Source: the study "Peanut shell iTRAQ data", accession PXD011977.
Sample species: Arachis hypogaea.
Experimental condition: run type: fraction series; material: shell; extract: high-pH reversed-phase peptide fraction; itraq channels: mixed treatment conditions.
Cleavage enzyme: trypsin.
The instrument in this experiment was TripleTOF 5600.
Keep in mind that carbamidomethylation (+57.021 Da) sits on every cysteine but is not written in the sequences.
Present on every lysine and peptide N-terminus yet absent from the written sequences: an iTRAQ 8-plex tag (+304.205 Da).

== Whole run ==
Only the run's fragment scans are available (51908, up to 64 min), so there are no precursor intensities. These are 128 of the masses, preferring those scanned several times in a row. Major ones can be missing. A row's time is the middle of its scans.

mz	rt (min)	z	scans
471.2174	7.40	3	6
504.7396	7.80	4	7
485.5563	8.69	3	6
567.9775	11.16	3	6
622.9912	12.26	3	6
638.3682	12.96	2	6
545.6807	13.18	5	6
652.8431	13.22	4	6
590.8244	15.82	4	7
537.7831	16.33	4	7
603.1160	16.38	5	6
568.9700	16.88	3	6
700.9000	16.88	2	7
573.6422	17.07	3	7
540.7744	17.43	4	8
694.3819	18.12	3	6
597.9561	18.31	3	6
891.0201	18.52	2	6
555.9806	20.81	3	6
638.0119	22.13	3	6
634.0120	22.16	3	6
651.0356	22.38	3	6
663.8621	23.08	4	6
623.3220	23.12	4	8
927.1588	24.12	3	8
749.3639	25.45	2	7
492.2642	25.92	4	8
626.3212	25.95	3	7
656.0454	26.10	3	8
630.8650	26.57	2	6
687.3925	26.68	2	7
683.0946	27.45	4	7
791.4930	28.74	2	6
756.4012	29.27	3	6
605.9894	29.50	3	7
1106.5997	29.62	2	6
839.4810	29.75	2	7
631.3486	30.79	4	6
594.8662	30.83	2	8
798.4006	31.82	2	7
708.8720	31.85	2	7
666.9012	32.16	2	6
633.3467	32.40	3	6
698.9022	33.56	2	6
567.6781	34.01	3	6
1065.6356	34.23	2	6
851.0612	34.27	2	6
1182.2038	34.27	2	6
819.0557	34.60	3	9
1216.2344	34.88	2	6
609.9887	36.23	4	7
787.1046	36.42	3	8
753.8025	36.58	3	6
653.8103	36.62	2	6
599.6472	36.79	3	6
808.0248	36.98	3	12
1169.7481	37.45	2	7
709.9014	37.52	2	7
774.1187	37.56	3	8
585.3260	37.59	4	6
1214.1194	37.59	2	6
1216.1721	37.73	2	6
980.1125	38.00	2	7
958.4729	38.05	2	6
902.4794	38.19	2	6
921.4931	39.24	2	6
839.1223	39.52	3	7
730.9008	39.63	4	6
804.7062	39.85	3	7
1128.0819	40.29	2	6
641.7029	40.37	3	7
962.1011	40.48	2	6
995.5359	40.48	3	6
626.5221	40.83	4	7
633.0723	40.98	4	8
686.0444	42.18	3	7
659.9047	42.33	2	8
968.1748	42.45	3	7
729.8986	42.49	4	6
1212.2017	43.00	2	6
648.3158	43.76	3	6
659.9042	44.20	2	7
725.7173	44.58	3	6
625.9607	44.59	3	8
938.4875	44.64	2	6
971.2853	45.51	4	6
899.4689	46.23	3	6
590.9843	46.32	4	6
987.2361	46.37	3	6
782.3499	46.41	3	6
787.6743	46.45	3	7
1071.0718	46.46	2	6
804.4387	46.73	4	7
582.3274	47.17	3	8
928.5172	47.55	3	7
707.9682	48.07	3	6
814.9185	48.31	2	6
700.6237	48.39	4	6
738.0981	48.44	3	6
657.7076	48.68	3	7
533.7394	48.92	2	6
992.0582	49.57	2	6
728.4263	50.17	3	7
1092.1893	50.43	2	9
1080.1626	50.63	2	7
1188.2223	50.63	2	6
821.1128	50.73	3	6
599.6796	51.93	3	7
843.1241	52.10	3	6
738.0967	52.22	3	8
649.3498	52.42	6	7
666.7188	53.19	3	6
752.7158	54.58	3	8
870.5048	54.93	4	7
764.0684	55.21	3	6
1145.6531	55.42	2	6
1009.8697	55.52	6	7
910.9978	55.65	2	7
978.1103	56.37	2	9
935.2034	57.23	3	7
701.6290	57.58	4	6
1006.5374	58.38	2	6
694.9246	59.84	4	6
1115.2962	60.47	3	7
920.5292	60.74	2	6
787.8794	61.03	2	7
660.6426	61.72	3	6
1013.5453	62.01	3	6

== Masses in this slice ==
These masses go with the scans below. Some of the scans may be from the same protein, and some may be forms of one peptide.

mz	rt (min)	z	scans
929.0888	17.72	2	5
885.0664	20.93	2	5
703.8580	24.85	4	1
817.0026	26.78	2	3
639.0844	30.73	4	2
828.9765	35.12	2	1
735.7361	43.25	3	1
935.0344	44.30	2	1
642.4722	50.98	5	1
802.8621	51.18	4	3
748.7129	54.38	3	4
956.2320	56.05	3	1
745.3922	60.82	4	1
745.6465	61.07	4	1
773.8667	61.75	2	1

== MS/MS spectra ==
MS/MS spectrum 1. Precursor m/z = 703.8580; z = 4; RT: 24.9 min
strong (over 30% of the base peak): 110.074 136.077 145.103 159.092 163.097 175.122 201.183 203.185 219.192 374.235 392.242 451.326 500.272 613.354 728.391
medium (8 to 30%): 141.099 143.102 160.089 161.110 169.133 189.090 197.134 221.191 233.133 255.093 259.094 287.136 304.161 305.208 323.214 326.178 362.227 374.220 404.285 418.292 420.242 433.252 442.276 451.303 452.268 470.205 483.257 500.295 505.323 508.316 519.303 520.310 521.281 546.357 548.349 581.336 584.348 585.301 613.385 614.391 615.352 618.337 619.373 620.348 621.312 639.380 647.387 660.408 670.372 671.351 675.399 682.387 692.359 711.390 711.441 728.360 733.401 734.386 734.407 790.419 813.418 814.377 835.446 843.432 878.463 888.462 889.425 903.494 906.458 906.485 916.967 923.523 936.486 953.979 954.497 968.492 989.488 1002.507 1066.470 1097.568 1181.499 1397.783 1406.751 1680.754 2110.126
Sequence: SLNDTAIIWRDENHDDLPVER (confidence 0.99)
Protein: AMP-dependent synthetase/ligase domain-containing protein (Ahy_B10g105149, A0A444X7B0)
Ions assigned: {"175.122": "y1", "110.074": "H immonium", "392.242": "b1", "159.092": "W immonium", "728.391": "y6", "734.407": "b4", "843.432": "y7", "906.485": "b6", "304.161": "y2", "287.136": "y2-NH3", "916.967": "b13²⁺", "953.979": "y15²⁺", "1680.754": "y13", "619.373": "b3", "505.323": "b2", "483.257": "y4-NH3", "835.446": "b5", "888.462": "b6-H2O", "989.488": "y16²⁺"}

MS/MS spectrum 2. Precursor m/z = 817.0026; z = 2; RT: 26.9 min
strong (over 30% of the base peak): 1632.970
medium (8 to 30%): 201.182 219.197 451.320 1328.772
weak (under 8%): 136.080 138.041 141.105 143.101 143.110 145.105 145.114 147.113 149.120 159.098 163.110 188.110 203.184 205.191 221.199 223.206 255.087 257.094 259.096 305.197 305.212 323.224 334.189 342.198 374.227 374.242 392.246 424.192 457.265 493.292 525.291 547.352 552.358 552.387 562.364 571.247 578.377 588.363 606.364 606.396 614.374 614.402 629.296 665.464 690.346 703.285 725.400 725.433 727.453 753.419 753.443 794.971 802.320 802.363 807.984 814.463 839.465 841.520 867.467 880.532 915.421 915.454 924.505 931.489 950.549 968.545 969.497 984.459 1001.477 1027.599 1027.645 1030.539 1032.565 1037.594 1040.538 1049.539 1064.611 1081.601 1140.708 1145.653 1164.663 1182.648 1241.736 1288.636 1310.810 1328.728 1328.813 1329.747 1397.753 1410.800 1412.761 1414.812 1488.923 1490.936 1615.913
Sequence: STLFNTLTK (confidence 0.99)
Protein: Obg-like ATPase 1 (Ahy_B04g069871, A0A444ZDX5)
Ions assigned: {"1632.970": "precursor", "451.320": "y1", "493.292": "b2", "552.358": "y2", "1182.648": "b8", "807.984": "precursor-H2O²⁺", "392.246": "b1", "1027.599": "y6", "968.545": "b6", "305.212": "tag ion", "1140.708": "y7", "1081.601": "b7", "588.363": "b3-H2O", "1241.736": "y8", "880.532": "y5", "578.377": "a3", "1064.611": "b7-NH3", "753.443": "b4", "1164.663": "b8-H2O"}

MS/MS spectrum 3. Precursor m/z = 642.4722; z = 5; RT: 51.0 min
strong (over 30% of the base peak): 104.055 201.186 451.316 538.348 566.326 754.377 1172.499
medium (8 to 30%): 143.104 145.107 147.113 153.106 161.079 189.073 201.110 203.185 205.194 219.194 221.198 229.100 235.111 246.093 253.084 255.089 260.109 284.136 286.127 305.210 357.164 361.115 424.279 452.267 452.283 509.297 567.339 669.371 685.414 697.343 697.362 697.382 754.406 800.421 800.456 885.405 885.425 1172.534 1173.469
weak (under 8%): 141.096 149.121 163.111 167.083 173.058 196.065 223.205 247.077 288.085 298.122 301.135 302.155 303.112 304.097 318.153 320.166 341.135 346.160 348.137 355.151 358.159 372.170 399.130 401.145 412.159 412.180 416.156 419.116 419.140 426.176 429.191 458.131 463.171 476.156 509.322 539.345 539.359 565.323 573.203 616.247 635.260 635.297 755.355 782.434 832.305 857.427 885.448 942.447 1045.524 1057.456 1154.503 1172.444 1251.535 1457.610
Sequence: FGGMGMGDDPMGAMGAMGGMGGMDFSK (confidence 0.99)
Protein: Co-chaperone protein p23 (Ahy_A06g027034, A0A445CMF2)
Ions assigned: {"566.326": "b3", "538.348": "y2", "754.377": "b5", "104.055": "M immonium", "1172.499": "b9", "451.316": "y1", "452.283": "b1", "305.210": "tag ion", "509.297": "b2", "697.362": "b4", "669.371": "a4", "685.414": "y3", "361.115": "internal GMGD", "229.100": "internal PM", "800.456": "y4", "424.279": "a1", "885.425": "b6", "304.097": "internal MGD", "782.434": "y4-H2O", "1045.524": "y7", "857.427": "a6", "1057.456": "b8", "1154.503": "b9-H2O", "1251.535": "b10-H2O", "401.145": "internal DPMG", "1457.610": "b12", "942.447": "b7", "303.112": "internal GGMG"}

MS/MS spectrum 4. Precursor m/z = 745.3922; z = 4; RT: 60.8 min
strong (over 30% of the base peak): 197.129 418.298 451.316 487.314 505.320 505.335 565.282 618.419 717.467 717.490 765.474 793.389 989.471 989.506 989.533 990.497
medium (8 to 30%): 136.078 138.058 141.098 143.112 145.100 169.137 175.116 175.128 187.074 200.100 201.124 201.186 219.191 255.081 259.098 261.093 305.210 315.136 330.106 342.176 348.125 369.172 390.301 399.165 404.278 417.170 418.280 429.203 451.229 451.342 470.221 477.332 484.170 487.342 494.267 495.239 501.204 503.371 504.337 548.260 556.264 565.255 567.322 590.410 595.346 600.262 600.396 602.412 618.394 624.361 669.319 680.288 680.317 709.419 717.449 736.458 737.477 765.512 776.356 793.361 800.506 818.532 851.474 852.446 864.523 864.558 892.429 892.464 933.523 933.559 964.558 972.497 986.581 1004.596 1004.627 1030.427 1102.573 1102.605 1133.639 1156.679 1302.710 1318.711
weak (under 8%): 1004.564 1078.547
Sequence: LSLVTNAQGEVMESLLPVLDNFER (confidence 0.99)
Protein: GrpE protein homolog (Ahy_B10g101863, A0A444X0M6)
Ions assigned: {"989.506": "y8", "793.389": "y6", "418.298": "b1", "565.282": "y4", "487.314": "b2-H2O", "717.490": "b4", "618.419": "b3", "505.335": "b2", "892.464": "y7", "600.396": "b3-H2O", "818.532": "b5", "175.116": "y1", "1302.710": "y11", "451.229": "y3", "390.301": "a1", "800.506": "b5-H2O", "348.125": "internal MES", "590.410": "a3", "680.288": "y5", "776.356": "y6-NH3", "477.332": "a2", "1102.605": "y9", "972.497": "y8-NH3", "986.581": "b7-NH3"}

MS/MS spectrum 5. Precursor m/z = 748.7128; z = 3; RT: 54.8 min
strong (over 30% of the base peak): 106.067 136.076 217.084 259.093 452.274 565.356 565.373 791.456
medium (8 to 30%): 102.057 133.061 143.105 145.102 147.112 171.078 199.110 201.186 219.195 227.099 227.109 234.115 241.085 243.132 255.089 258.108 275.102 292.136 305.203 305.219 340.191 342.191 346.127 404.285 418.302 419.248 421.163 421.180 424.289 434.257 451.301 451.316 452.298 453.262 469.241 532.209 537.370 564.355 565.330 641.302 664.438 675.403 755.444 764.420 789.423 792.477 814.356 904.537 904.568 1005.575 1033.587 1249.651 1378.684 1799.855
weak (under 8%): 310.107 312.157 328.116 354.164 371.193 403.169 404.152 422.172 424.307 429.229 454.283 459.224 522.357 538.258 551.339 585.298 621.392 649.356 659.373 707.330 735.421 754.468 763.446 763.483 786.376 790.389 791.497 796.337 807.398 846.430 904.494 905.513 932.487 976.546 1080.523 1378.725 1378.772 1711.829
Sequence: FLPELESEEYQELVTN (confidence 0.99)
Protein: Lipoxygenase (Ahy_A09g045487, A0A445BMH5)
Ions assigned: {"452.274": "b1", "565.373": "b2", "791.456": "b4", "136.076": "Y immonium", "217.084": "y2-NH3", "537.370": "a2", "424.289": "a1", "1033.587": "b6", "1378.684": "b9", "133.061": "y1", "904.537": "b5", "1249.651": "b8", "371.193": "internal QEL", "429.229": "y4-NH3"}

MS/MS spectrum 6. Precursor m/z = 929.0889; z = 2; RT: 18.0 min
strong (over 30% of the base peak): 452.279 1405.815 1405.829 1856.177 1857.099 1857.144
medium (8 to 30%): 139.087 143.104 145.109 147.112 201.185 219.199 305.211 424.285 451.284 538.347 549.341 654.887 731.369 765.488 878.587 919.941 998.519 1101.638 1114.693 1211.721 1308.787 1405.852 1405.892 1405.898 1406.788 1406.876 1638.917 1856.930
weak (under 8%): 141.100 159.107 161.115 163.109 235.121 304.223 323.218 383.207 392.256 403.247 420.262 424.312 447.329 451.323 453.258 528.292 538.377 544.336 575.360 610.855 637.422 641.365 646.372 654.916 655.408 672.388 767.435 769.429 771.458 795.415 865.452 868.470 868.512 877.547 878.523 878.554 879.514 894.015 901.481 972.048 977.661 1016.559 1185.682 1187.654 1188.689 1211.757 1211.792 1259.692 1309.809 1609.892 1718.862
Sequence: FPPPHVIQVSK (confidence 0.99)
Protein: Lipoxygenase (Ahy_A09g045487, A0A445BMH5)
Ions assigned: {"452.279": "b1", "1405.852": "y10", "424.285": "a1", "765.488": "y4", "305.211": "tag ion", "1406.788": "b10", "1114.693": "y7", "549.341": "b2", "538.347": "y2", "1308.787": "y9", "1211.757": "y8", "637.422": "y3", "878.554": "y5", "610.855": "b8²⁺", "451.323": "y1", "672.388": "internal PPHVIQ", "528.292": "internal PPPHV"}

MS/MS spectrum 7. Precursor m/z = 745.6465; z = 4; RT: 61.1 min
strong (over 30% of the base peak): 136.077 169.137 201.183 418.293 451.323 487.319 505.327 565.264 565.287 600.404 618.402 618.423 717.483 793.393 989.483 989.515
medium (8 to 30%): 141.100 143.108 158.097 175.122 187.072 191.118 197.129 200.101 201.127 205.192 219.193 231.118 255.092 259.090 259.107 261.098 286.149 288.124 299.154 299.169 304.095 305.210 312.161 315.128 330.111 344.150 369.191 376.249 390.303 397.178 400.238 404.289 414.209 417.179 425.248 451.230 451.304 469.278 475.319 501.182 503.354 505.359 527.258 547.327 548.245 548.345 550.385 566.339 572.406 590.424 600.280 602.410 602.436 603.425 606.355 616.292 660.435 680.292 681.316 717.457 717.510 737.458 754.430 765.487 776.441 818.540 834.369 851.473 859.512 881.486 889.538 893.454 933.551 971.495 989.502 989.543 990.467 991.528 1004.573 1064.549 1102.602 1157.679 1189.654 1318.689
Relative to scan 4, the neutral mass is about 1.02 Da heavier. Recurring here: scan 4's b4, b5, y1, y3, y5, y6, y8 and y9.
Sequence: LSLVTN[Deamidated]AQGEVMESLLPVLDNFER (confidence 0.95)
Protein: GrpE protein homolog (Ahy_B10g101863, A0A444X0M6)
Ions assigned: {"487.319": "b2-H2O", "418.293": "b1", "565.264": "y4", "505.327": "b2", "717.483": "b4", "793.393": "y6", "618.423": "b3", "600.404": "b3-H2O", "175.122": "y1", "933.551": "b6", "1004.573": "b7", "1102.602": "y9", "305.210": "tag ion", "818.540": "b5", "680.292": "y5", "548.245": "y4-NH3", "286.149": "y2-H2O", "590.424": "a3", "971.495": "y8-H2O", "451.230": "y3", "417.179": "internal GEVM", "390.303": "a1", "989.502": "y8", "1189.654": "b9", "315.128": "internal N[Deamidated]AQ"}

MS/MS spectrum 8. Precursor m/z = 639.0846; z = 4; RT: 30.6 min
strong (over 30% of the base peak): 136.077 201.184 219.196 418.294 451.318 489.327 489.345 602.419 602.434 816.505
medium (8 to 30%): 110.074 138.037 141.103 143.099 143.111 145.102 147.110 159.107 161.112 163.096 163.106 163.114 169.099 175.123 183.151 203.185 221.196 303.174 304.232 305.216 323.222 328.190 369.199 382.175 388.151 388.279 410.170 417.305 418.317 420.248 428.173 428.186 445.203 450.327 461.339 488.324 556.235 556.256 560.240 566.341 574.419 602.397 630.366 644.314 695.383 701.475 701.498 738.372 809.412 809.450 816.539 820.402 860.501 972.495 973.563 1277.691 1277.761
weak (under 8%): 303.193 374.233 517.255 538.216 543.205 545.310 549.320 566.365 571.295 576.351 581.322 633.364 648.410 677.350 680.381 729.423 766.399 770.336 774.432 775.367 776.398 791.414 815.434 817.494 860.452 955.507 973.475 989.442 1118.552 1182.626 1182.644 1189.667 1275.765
Sequence: LAIVDPASGDQPLYNEDK (confidence 0.99)
Protein: Asparagine synthetase [glutamine-hydrolyzing] (Ahy_B01g051779, A0A445AMR3)
Ions assigned: {"489.327": "b2", "418.294": "b1", "451.318": "y1", "136.077": "Y immonium", "602.419": "b3", "816.505": "b5", "566.341": "y2", "701.475": "b4", "972.495": "y5", "556.235": "internal PASGDQ", "461.339": "a2", "695.383": "y3", "809.412": "y4", "428.173": "internal PASGD", "574.419": "a3", "549.320": "y2-NH3", "776.398": "y11-H2O²⁺", "791.414": "y4-H2O", "1182.626": "y7"}

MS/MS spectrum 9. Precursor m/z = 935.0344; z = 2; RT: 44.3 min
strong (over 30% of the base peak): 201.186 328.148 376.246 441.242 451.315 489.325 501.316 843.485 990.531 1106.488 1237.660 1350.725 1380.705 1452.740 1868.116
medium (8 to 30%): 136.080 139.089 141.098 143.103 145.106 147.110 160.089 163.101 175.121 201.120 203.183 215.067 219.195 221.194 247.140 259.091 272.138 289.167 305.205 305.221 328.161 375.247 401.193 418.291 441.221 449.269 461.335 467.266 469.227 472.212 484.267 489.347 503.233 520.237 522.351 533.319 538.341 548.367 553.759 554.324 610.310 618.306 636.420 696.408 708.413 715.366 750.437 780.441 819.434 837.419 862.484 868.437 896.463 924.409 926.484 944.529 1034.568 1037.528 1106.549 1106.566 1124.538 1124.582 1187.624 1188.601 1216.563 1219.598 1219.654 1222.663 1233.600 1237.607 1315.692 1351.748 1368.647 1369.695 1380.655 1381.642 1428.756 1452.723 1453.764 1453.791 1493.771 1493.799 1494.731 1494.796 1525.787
Sequence: AIFNEQVFDLVNR (confidence 0.99)
Protein: Mediator of RNA polymerase II transcription subunit (Ahy_B09g095605, A0A444XFL9)
Ions assigned: {"376.246": "b1", "501.316": "y4", "1380.705": "y11", "489.325": "b2", "1350.725": "b9-H2O", "990.531": "y8", "175.121": "y1", "1233.600": "y10", "1493.771": "y12", "272.138": "y2-NH3", "461.335": "a2", "926.484": "precursor-NH3²⁺", "289.167": "y2", "750.437": "b4", "862.484": "y7"}

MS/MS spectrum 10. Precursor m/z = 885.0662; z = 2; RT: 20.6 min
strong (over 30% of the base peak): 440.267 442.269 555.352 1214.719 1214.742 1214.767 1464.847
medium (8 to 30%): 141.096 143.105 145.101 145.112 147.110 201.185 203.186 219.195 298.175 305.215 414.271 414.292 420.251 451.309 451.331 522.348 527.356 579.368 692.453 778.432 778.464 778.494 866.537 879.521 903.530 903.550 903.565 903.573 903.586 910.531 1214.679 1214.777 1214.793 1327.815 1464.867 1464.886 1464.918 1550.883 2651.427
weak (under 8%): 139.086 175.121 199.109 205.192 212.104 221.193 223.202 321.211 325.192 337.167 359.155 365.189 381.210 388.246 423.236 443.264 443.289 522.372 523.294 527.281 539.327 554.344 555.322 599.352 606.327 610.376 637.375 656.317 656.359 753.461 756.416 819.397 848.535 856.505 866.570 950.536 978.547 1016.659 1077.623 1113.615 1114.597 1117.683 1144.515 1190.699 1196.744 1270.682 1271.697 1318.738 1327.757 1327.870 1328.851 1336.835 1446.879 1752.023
Sequence: HLPTLPNLGAK (confidence 0.99)
Protein: Lipoxygenase (Ahy_A09g045487, A0A445BMH5)
Ions assigned: {"442.269": "b1", "555.352": "b2", "1214.742": "y9", "414.271": "a1", "527.356": "a2", "866.537": "b5", "903.550": "y6", "451.309": "y1", "579.368": "y3", "1327.815": "y10", "522.348": "y2", "692.453": "y4", "1016.659": "y7", "753.461": "b4", "599.352": "y9-NH3²⁺", "539.327": "b7²⁺", "1117.683": "y8", "1077.623": "b7", "1190.699": "b8", "1196.744": "y9-H2O", "848.535": "b5-H2O"}

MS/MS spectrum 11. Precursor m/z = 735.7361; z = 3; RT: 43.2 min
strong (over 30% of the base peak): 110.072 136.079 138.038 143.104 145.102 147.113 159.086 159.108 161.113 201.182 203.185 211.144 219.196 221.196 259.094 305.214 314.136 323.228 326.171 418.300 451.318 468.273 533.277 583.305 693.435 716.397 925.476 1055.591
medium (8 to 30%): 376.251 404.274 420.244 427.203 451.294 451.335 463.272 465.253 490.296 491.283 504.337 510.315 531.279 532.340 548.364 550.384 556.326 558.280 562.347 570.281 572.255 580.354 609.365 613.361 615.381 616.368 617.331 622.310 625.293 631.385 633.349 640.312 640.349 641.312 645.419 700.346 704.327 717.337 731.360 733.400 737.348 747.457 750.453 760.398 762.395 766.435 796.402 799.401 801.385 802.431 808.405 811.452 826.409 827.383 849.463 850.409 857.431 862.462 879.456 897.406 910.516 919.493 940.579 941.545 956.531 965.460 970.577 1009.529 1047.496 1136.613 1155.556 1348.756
Sequence: no reliable match

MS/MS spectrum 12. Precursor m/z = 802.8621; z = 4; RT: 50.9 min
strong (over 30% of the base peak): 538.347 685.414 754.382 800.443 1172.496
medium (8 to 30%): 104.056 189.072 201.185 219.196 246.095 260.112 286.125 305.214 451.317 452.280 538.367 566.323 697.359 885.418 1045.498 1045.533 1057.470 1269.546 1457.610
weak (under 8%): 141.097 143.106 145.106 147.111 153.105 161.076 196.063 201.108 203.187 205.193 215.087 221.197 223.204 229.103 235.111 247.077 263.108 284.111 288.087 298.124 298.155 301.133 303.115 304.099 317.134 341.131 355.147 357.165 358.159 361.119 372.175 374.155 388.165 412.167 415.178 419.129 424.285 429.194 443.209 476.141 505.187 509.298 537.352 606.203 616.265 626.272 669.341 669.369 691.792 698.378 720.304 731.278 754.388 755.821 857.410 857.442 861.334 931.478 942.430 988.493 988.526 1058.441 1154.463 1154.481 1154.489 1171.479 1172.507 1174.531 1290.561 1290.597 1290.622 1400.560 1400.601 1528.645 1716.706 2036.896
Same neutral mass as scan 3, in a different charge state and at about the same time. Recurring here: that scan's b8, b9, b12, y1, y2, y3, y4 and y7.
Sequence: FGGMGMGDDPMGAMGAMGGMGGMDFSK (confidence 0.99)
Protein: Co-chaperone protein p23 (Ahy_A06g027034, A0A445CMF2)
Ions assigned: {"538.347": "y2", "800.443": "y4", "685.414": "y3", "451.317": "y1", "452.280": "b1", "1269.546": "b10", "566.323": "b3", "697.359": "b4", "885.418": "b6", "104.056": "M immonium", "1045.533": "y7", "1457.610": "b12", "1057.470": "b8", "305.214": "tag ion", "509.298": "b2", "1528.645": "b13", "988.493": "y6", "669.369": "a4", "931.478": "y5", "1290.622": "y10", "424.285": "a1", "1154.489": "b9-H2O", "942.430": "b7", "2036.896": "y18", "754.388": "b5", "1716.706": "b15", "1172.507": "b9", "1400.601": "b11"}

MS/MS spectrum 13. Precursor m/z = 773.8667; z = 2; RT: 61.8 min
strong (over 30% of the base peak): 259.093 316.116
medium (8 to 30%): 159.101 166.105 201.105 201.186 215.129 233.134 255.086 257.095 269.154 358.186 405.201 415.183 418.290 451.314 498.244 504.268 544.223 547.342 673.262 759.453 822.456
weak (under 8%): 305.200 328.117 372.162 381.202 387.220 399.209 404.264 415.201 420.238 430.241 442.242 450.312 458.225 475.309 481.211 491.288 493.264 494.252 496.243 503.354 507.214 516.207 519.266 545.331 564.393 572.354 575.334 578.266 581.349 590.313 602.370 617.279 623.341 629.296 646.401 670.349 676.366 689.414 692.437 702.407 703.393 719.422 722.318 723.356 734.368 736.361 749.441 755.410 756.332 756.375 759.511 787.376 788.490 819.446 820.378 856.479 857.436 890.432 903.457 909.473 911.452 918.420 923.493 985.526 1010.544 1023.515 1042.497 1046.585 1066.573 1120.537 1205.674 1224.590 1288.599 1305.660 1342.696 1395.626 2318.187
Sequence: none found

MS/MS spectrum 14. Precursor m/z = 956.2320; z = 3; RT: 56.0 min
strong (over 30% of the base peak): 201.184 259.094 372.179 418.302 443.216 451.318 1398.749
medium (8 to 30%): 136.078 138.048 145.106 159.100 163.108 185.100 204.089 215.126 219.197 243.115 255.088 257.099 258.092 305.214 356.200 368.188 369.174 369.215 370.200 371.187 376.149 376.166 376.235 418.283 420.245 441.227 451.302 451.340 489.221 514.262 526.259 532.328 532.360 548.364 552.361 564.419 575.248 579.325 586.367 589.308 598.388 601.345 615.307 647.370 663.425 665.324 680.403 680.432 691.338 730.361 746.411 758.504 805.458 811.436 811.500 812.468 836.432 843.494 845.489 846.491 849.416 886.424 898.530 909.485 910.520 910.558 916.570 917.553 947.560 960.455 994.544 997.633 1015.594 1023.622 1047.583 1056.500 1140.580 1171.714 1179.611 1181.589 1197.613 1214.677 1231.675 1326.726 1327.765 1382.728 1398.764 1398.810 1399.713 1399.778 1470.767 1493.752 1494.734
Sequence: IINIASVVGLVGNVGQANYSAAK (confidence 0.90)
Protein: 3-oxoacyl-[acyl-carrier-protein] reductase (Ahy_A10g050549, A0A445B9N4)
Ions assigned: {"451.318": "y1", "418.302": "b1", "305.214": "tag ion", "136.078": "Y immonium", "916.570": "b6", "758.504": "b4", "1171.714": "b9", "680.432": "y4", "843.494": "y5", "997.633": "b7-H2O"}

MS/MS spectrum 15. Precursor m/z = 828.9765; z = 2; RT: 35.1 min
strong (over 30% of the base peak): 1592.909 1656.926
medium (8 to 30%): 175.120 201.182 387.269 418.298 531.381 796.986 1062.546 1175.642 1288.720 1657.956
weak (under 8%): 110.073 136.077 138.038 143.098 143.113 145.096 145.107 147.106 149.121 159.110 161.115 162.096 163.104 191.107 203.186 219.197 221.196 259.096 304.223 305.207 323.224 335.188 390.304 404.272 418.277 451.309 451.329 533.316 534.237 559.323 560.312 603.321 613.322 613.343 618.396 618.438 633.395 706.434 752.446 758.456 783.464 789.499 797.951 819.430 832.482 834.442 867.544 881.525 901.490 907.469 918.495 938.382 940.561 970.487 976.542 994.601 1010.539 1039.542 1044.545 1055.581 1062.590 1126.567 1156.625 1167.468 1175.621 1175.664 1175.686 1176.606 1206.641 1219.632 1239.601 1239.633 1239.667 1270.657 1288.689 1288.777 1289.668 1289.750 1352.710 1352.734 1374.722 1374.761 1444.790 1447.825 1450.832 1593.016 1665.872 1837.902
Sequence: LISGM[Oxidation]YLGDIVR (confidence 0.85)
Protein: Phosphotransferase (Ahy_A03g014503, A0A445DXW4)
Ions assigned: {"1656.926": "precursor", "418.298": "b1", "387.269": "y3", "531.381": "b2", "1175.642": "y11-CH4SO", "175.120": "y1", "136.077": "Y immonium", "1239.633": "y11", "390.304": "a1", "1039.542": "y9", "1270.657": "b9", "1126.567": "y10", "559.323": "y5"}

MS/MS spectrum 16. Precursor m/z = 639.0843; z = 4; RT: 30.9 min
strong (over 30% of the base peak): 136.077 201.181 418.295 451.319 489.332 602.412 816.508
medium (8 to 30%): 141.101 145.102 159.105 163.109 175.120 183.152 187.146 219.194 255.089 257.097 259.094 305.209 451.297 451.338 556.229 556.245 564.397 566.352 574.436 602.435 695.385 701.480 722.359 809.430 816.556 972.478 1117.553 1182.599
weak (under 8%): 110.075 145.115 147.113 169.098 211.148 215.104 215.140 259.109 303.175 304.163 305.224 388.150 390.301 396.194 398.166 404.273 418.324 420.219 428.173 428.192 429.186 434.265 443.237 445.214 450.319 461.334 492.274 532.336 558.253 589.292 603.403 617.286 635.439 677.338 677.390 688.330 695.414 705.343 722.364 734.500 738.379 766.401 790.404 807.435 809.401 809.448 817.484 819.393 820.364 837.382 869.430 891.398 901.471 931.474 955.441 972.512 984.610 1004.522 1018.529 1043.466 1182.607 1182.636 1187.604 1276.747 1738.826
Same precursor as scan 8 and at about the same time. Recurring here: that scan's b4, b5, y1, y2, y3, y4, y5 and y7.
Sequence: LAIVDPASGDQPLYNEDK (confidence 0.99)
Protein: Asparagine synthetase [glutamine-hydrolyzing] (Ahy_B01g051779, A0A445AMR3)
Ions assigned: {"489.332": "b2", "816.508": "b5", "418.295": "b1", "602.412": "b3", "451.319": "y1", "136.077": "Y immonium", "566.352": "y2", "305.209": "tag ion", "701.480": "b4", "809.430": "y4", "695.385": "y3", "141.101": "internal PA-CO", "972.478": "y5", "169.098": "internal PA", "461.334": "a2", "215.104": "internal VD", "1182.636": "y7", "984.610": "b7", "428.173": "internal PASGD", "390.301": "a1", "869.430": "y13²⁺", "677.390": "y3-H2O", "398.166": "internal GDQP"}

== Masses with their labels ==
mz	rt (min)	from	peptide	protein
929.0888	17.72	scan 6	FPPPHVIQVSK	Lipoxygenase (A0A445BMH5)
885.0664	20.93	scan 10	HLPTLPNLGAK	Lipoxygenase (A0A445BMH5)
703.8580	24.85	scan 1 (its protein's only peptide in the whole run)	SLNDTAIIWRDENHDDLPVER	AMP-dependent synthetase/ligase domain-containing protein (A0A444X7B0) (rests on one peptide)
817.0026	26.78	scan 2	STLFNTLTK	Obg-like ATPase 1 (A0A444ZDX5)
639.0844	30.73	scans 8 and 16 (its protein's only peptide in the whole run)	LAIVDPASGDQPLYNEDK	Asparagine synthetase [glutamine-hydrolyzing] (A0A445AMR3) (rests on one peptide)
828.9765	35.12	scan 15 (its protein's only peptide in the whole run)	LISGM[Oxidation]YLGDIVR	Phosphotransferase (A0A445DXW4) (rests on one peptide)
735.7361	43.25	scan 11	unknown	-
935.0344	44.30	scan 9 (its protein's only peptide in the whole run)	AIFNEQVFDLVNR	Mediator of RNA polymerase II transcription subunit (A0A444XFL9) (rests on one peptide)
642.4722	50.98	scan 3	FGGMGMGDDPMGAMGAMGGMGGMDFSK	Co-chaperone protein p23 (A0A445CMF2)
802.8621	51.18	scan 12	FGGMGMGDDPMGAMGAMGGMGGMDFSK	Co-chaperone protein p23 (A0A445CMF2)
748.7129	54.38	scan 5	FLPELESEEYQELVTN	Lipoxygenase (A0A445BMH5)
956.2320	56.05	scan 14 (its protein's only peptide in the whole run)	IINIASVVGLVGNVGQANYSAAK	3-oxoacyl-[acyl-carrier-protein] reductase (A0A445B9N4) (rests on one peptide)
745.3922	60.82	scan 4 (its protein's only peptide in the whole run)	LSLVTNAQGEVMESLLPVLDNFER	GrpE protein homolog (A0A444X0M6) (rests on one peptide)
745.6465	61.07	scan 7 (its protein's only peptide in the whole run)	LSLVTN[Deamidated]AQGEVMESLLPVLDNFER	GrpE protein homolog (A0A444X0M6) (rests on one peptide)
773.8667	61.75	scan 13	unknown	-

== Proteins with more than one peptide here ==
- Scans 5, 6 and 10: 3 peptides of Lipoxygenase (Ahy_A09g045487, A0A445BMH5). These scans cover residues 97-107, 354-364 and 743-758 of its 867 residues.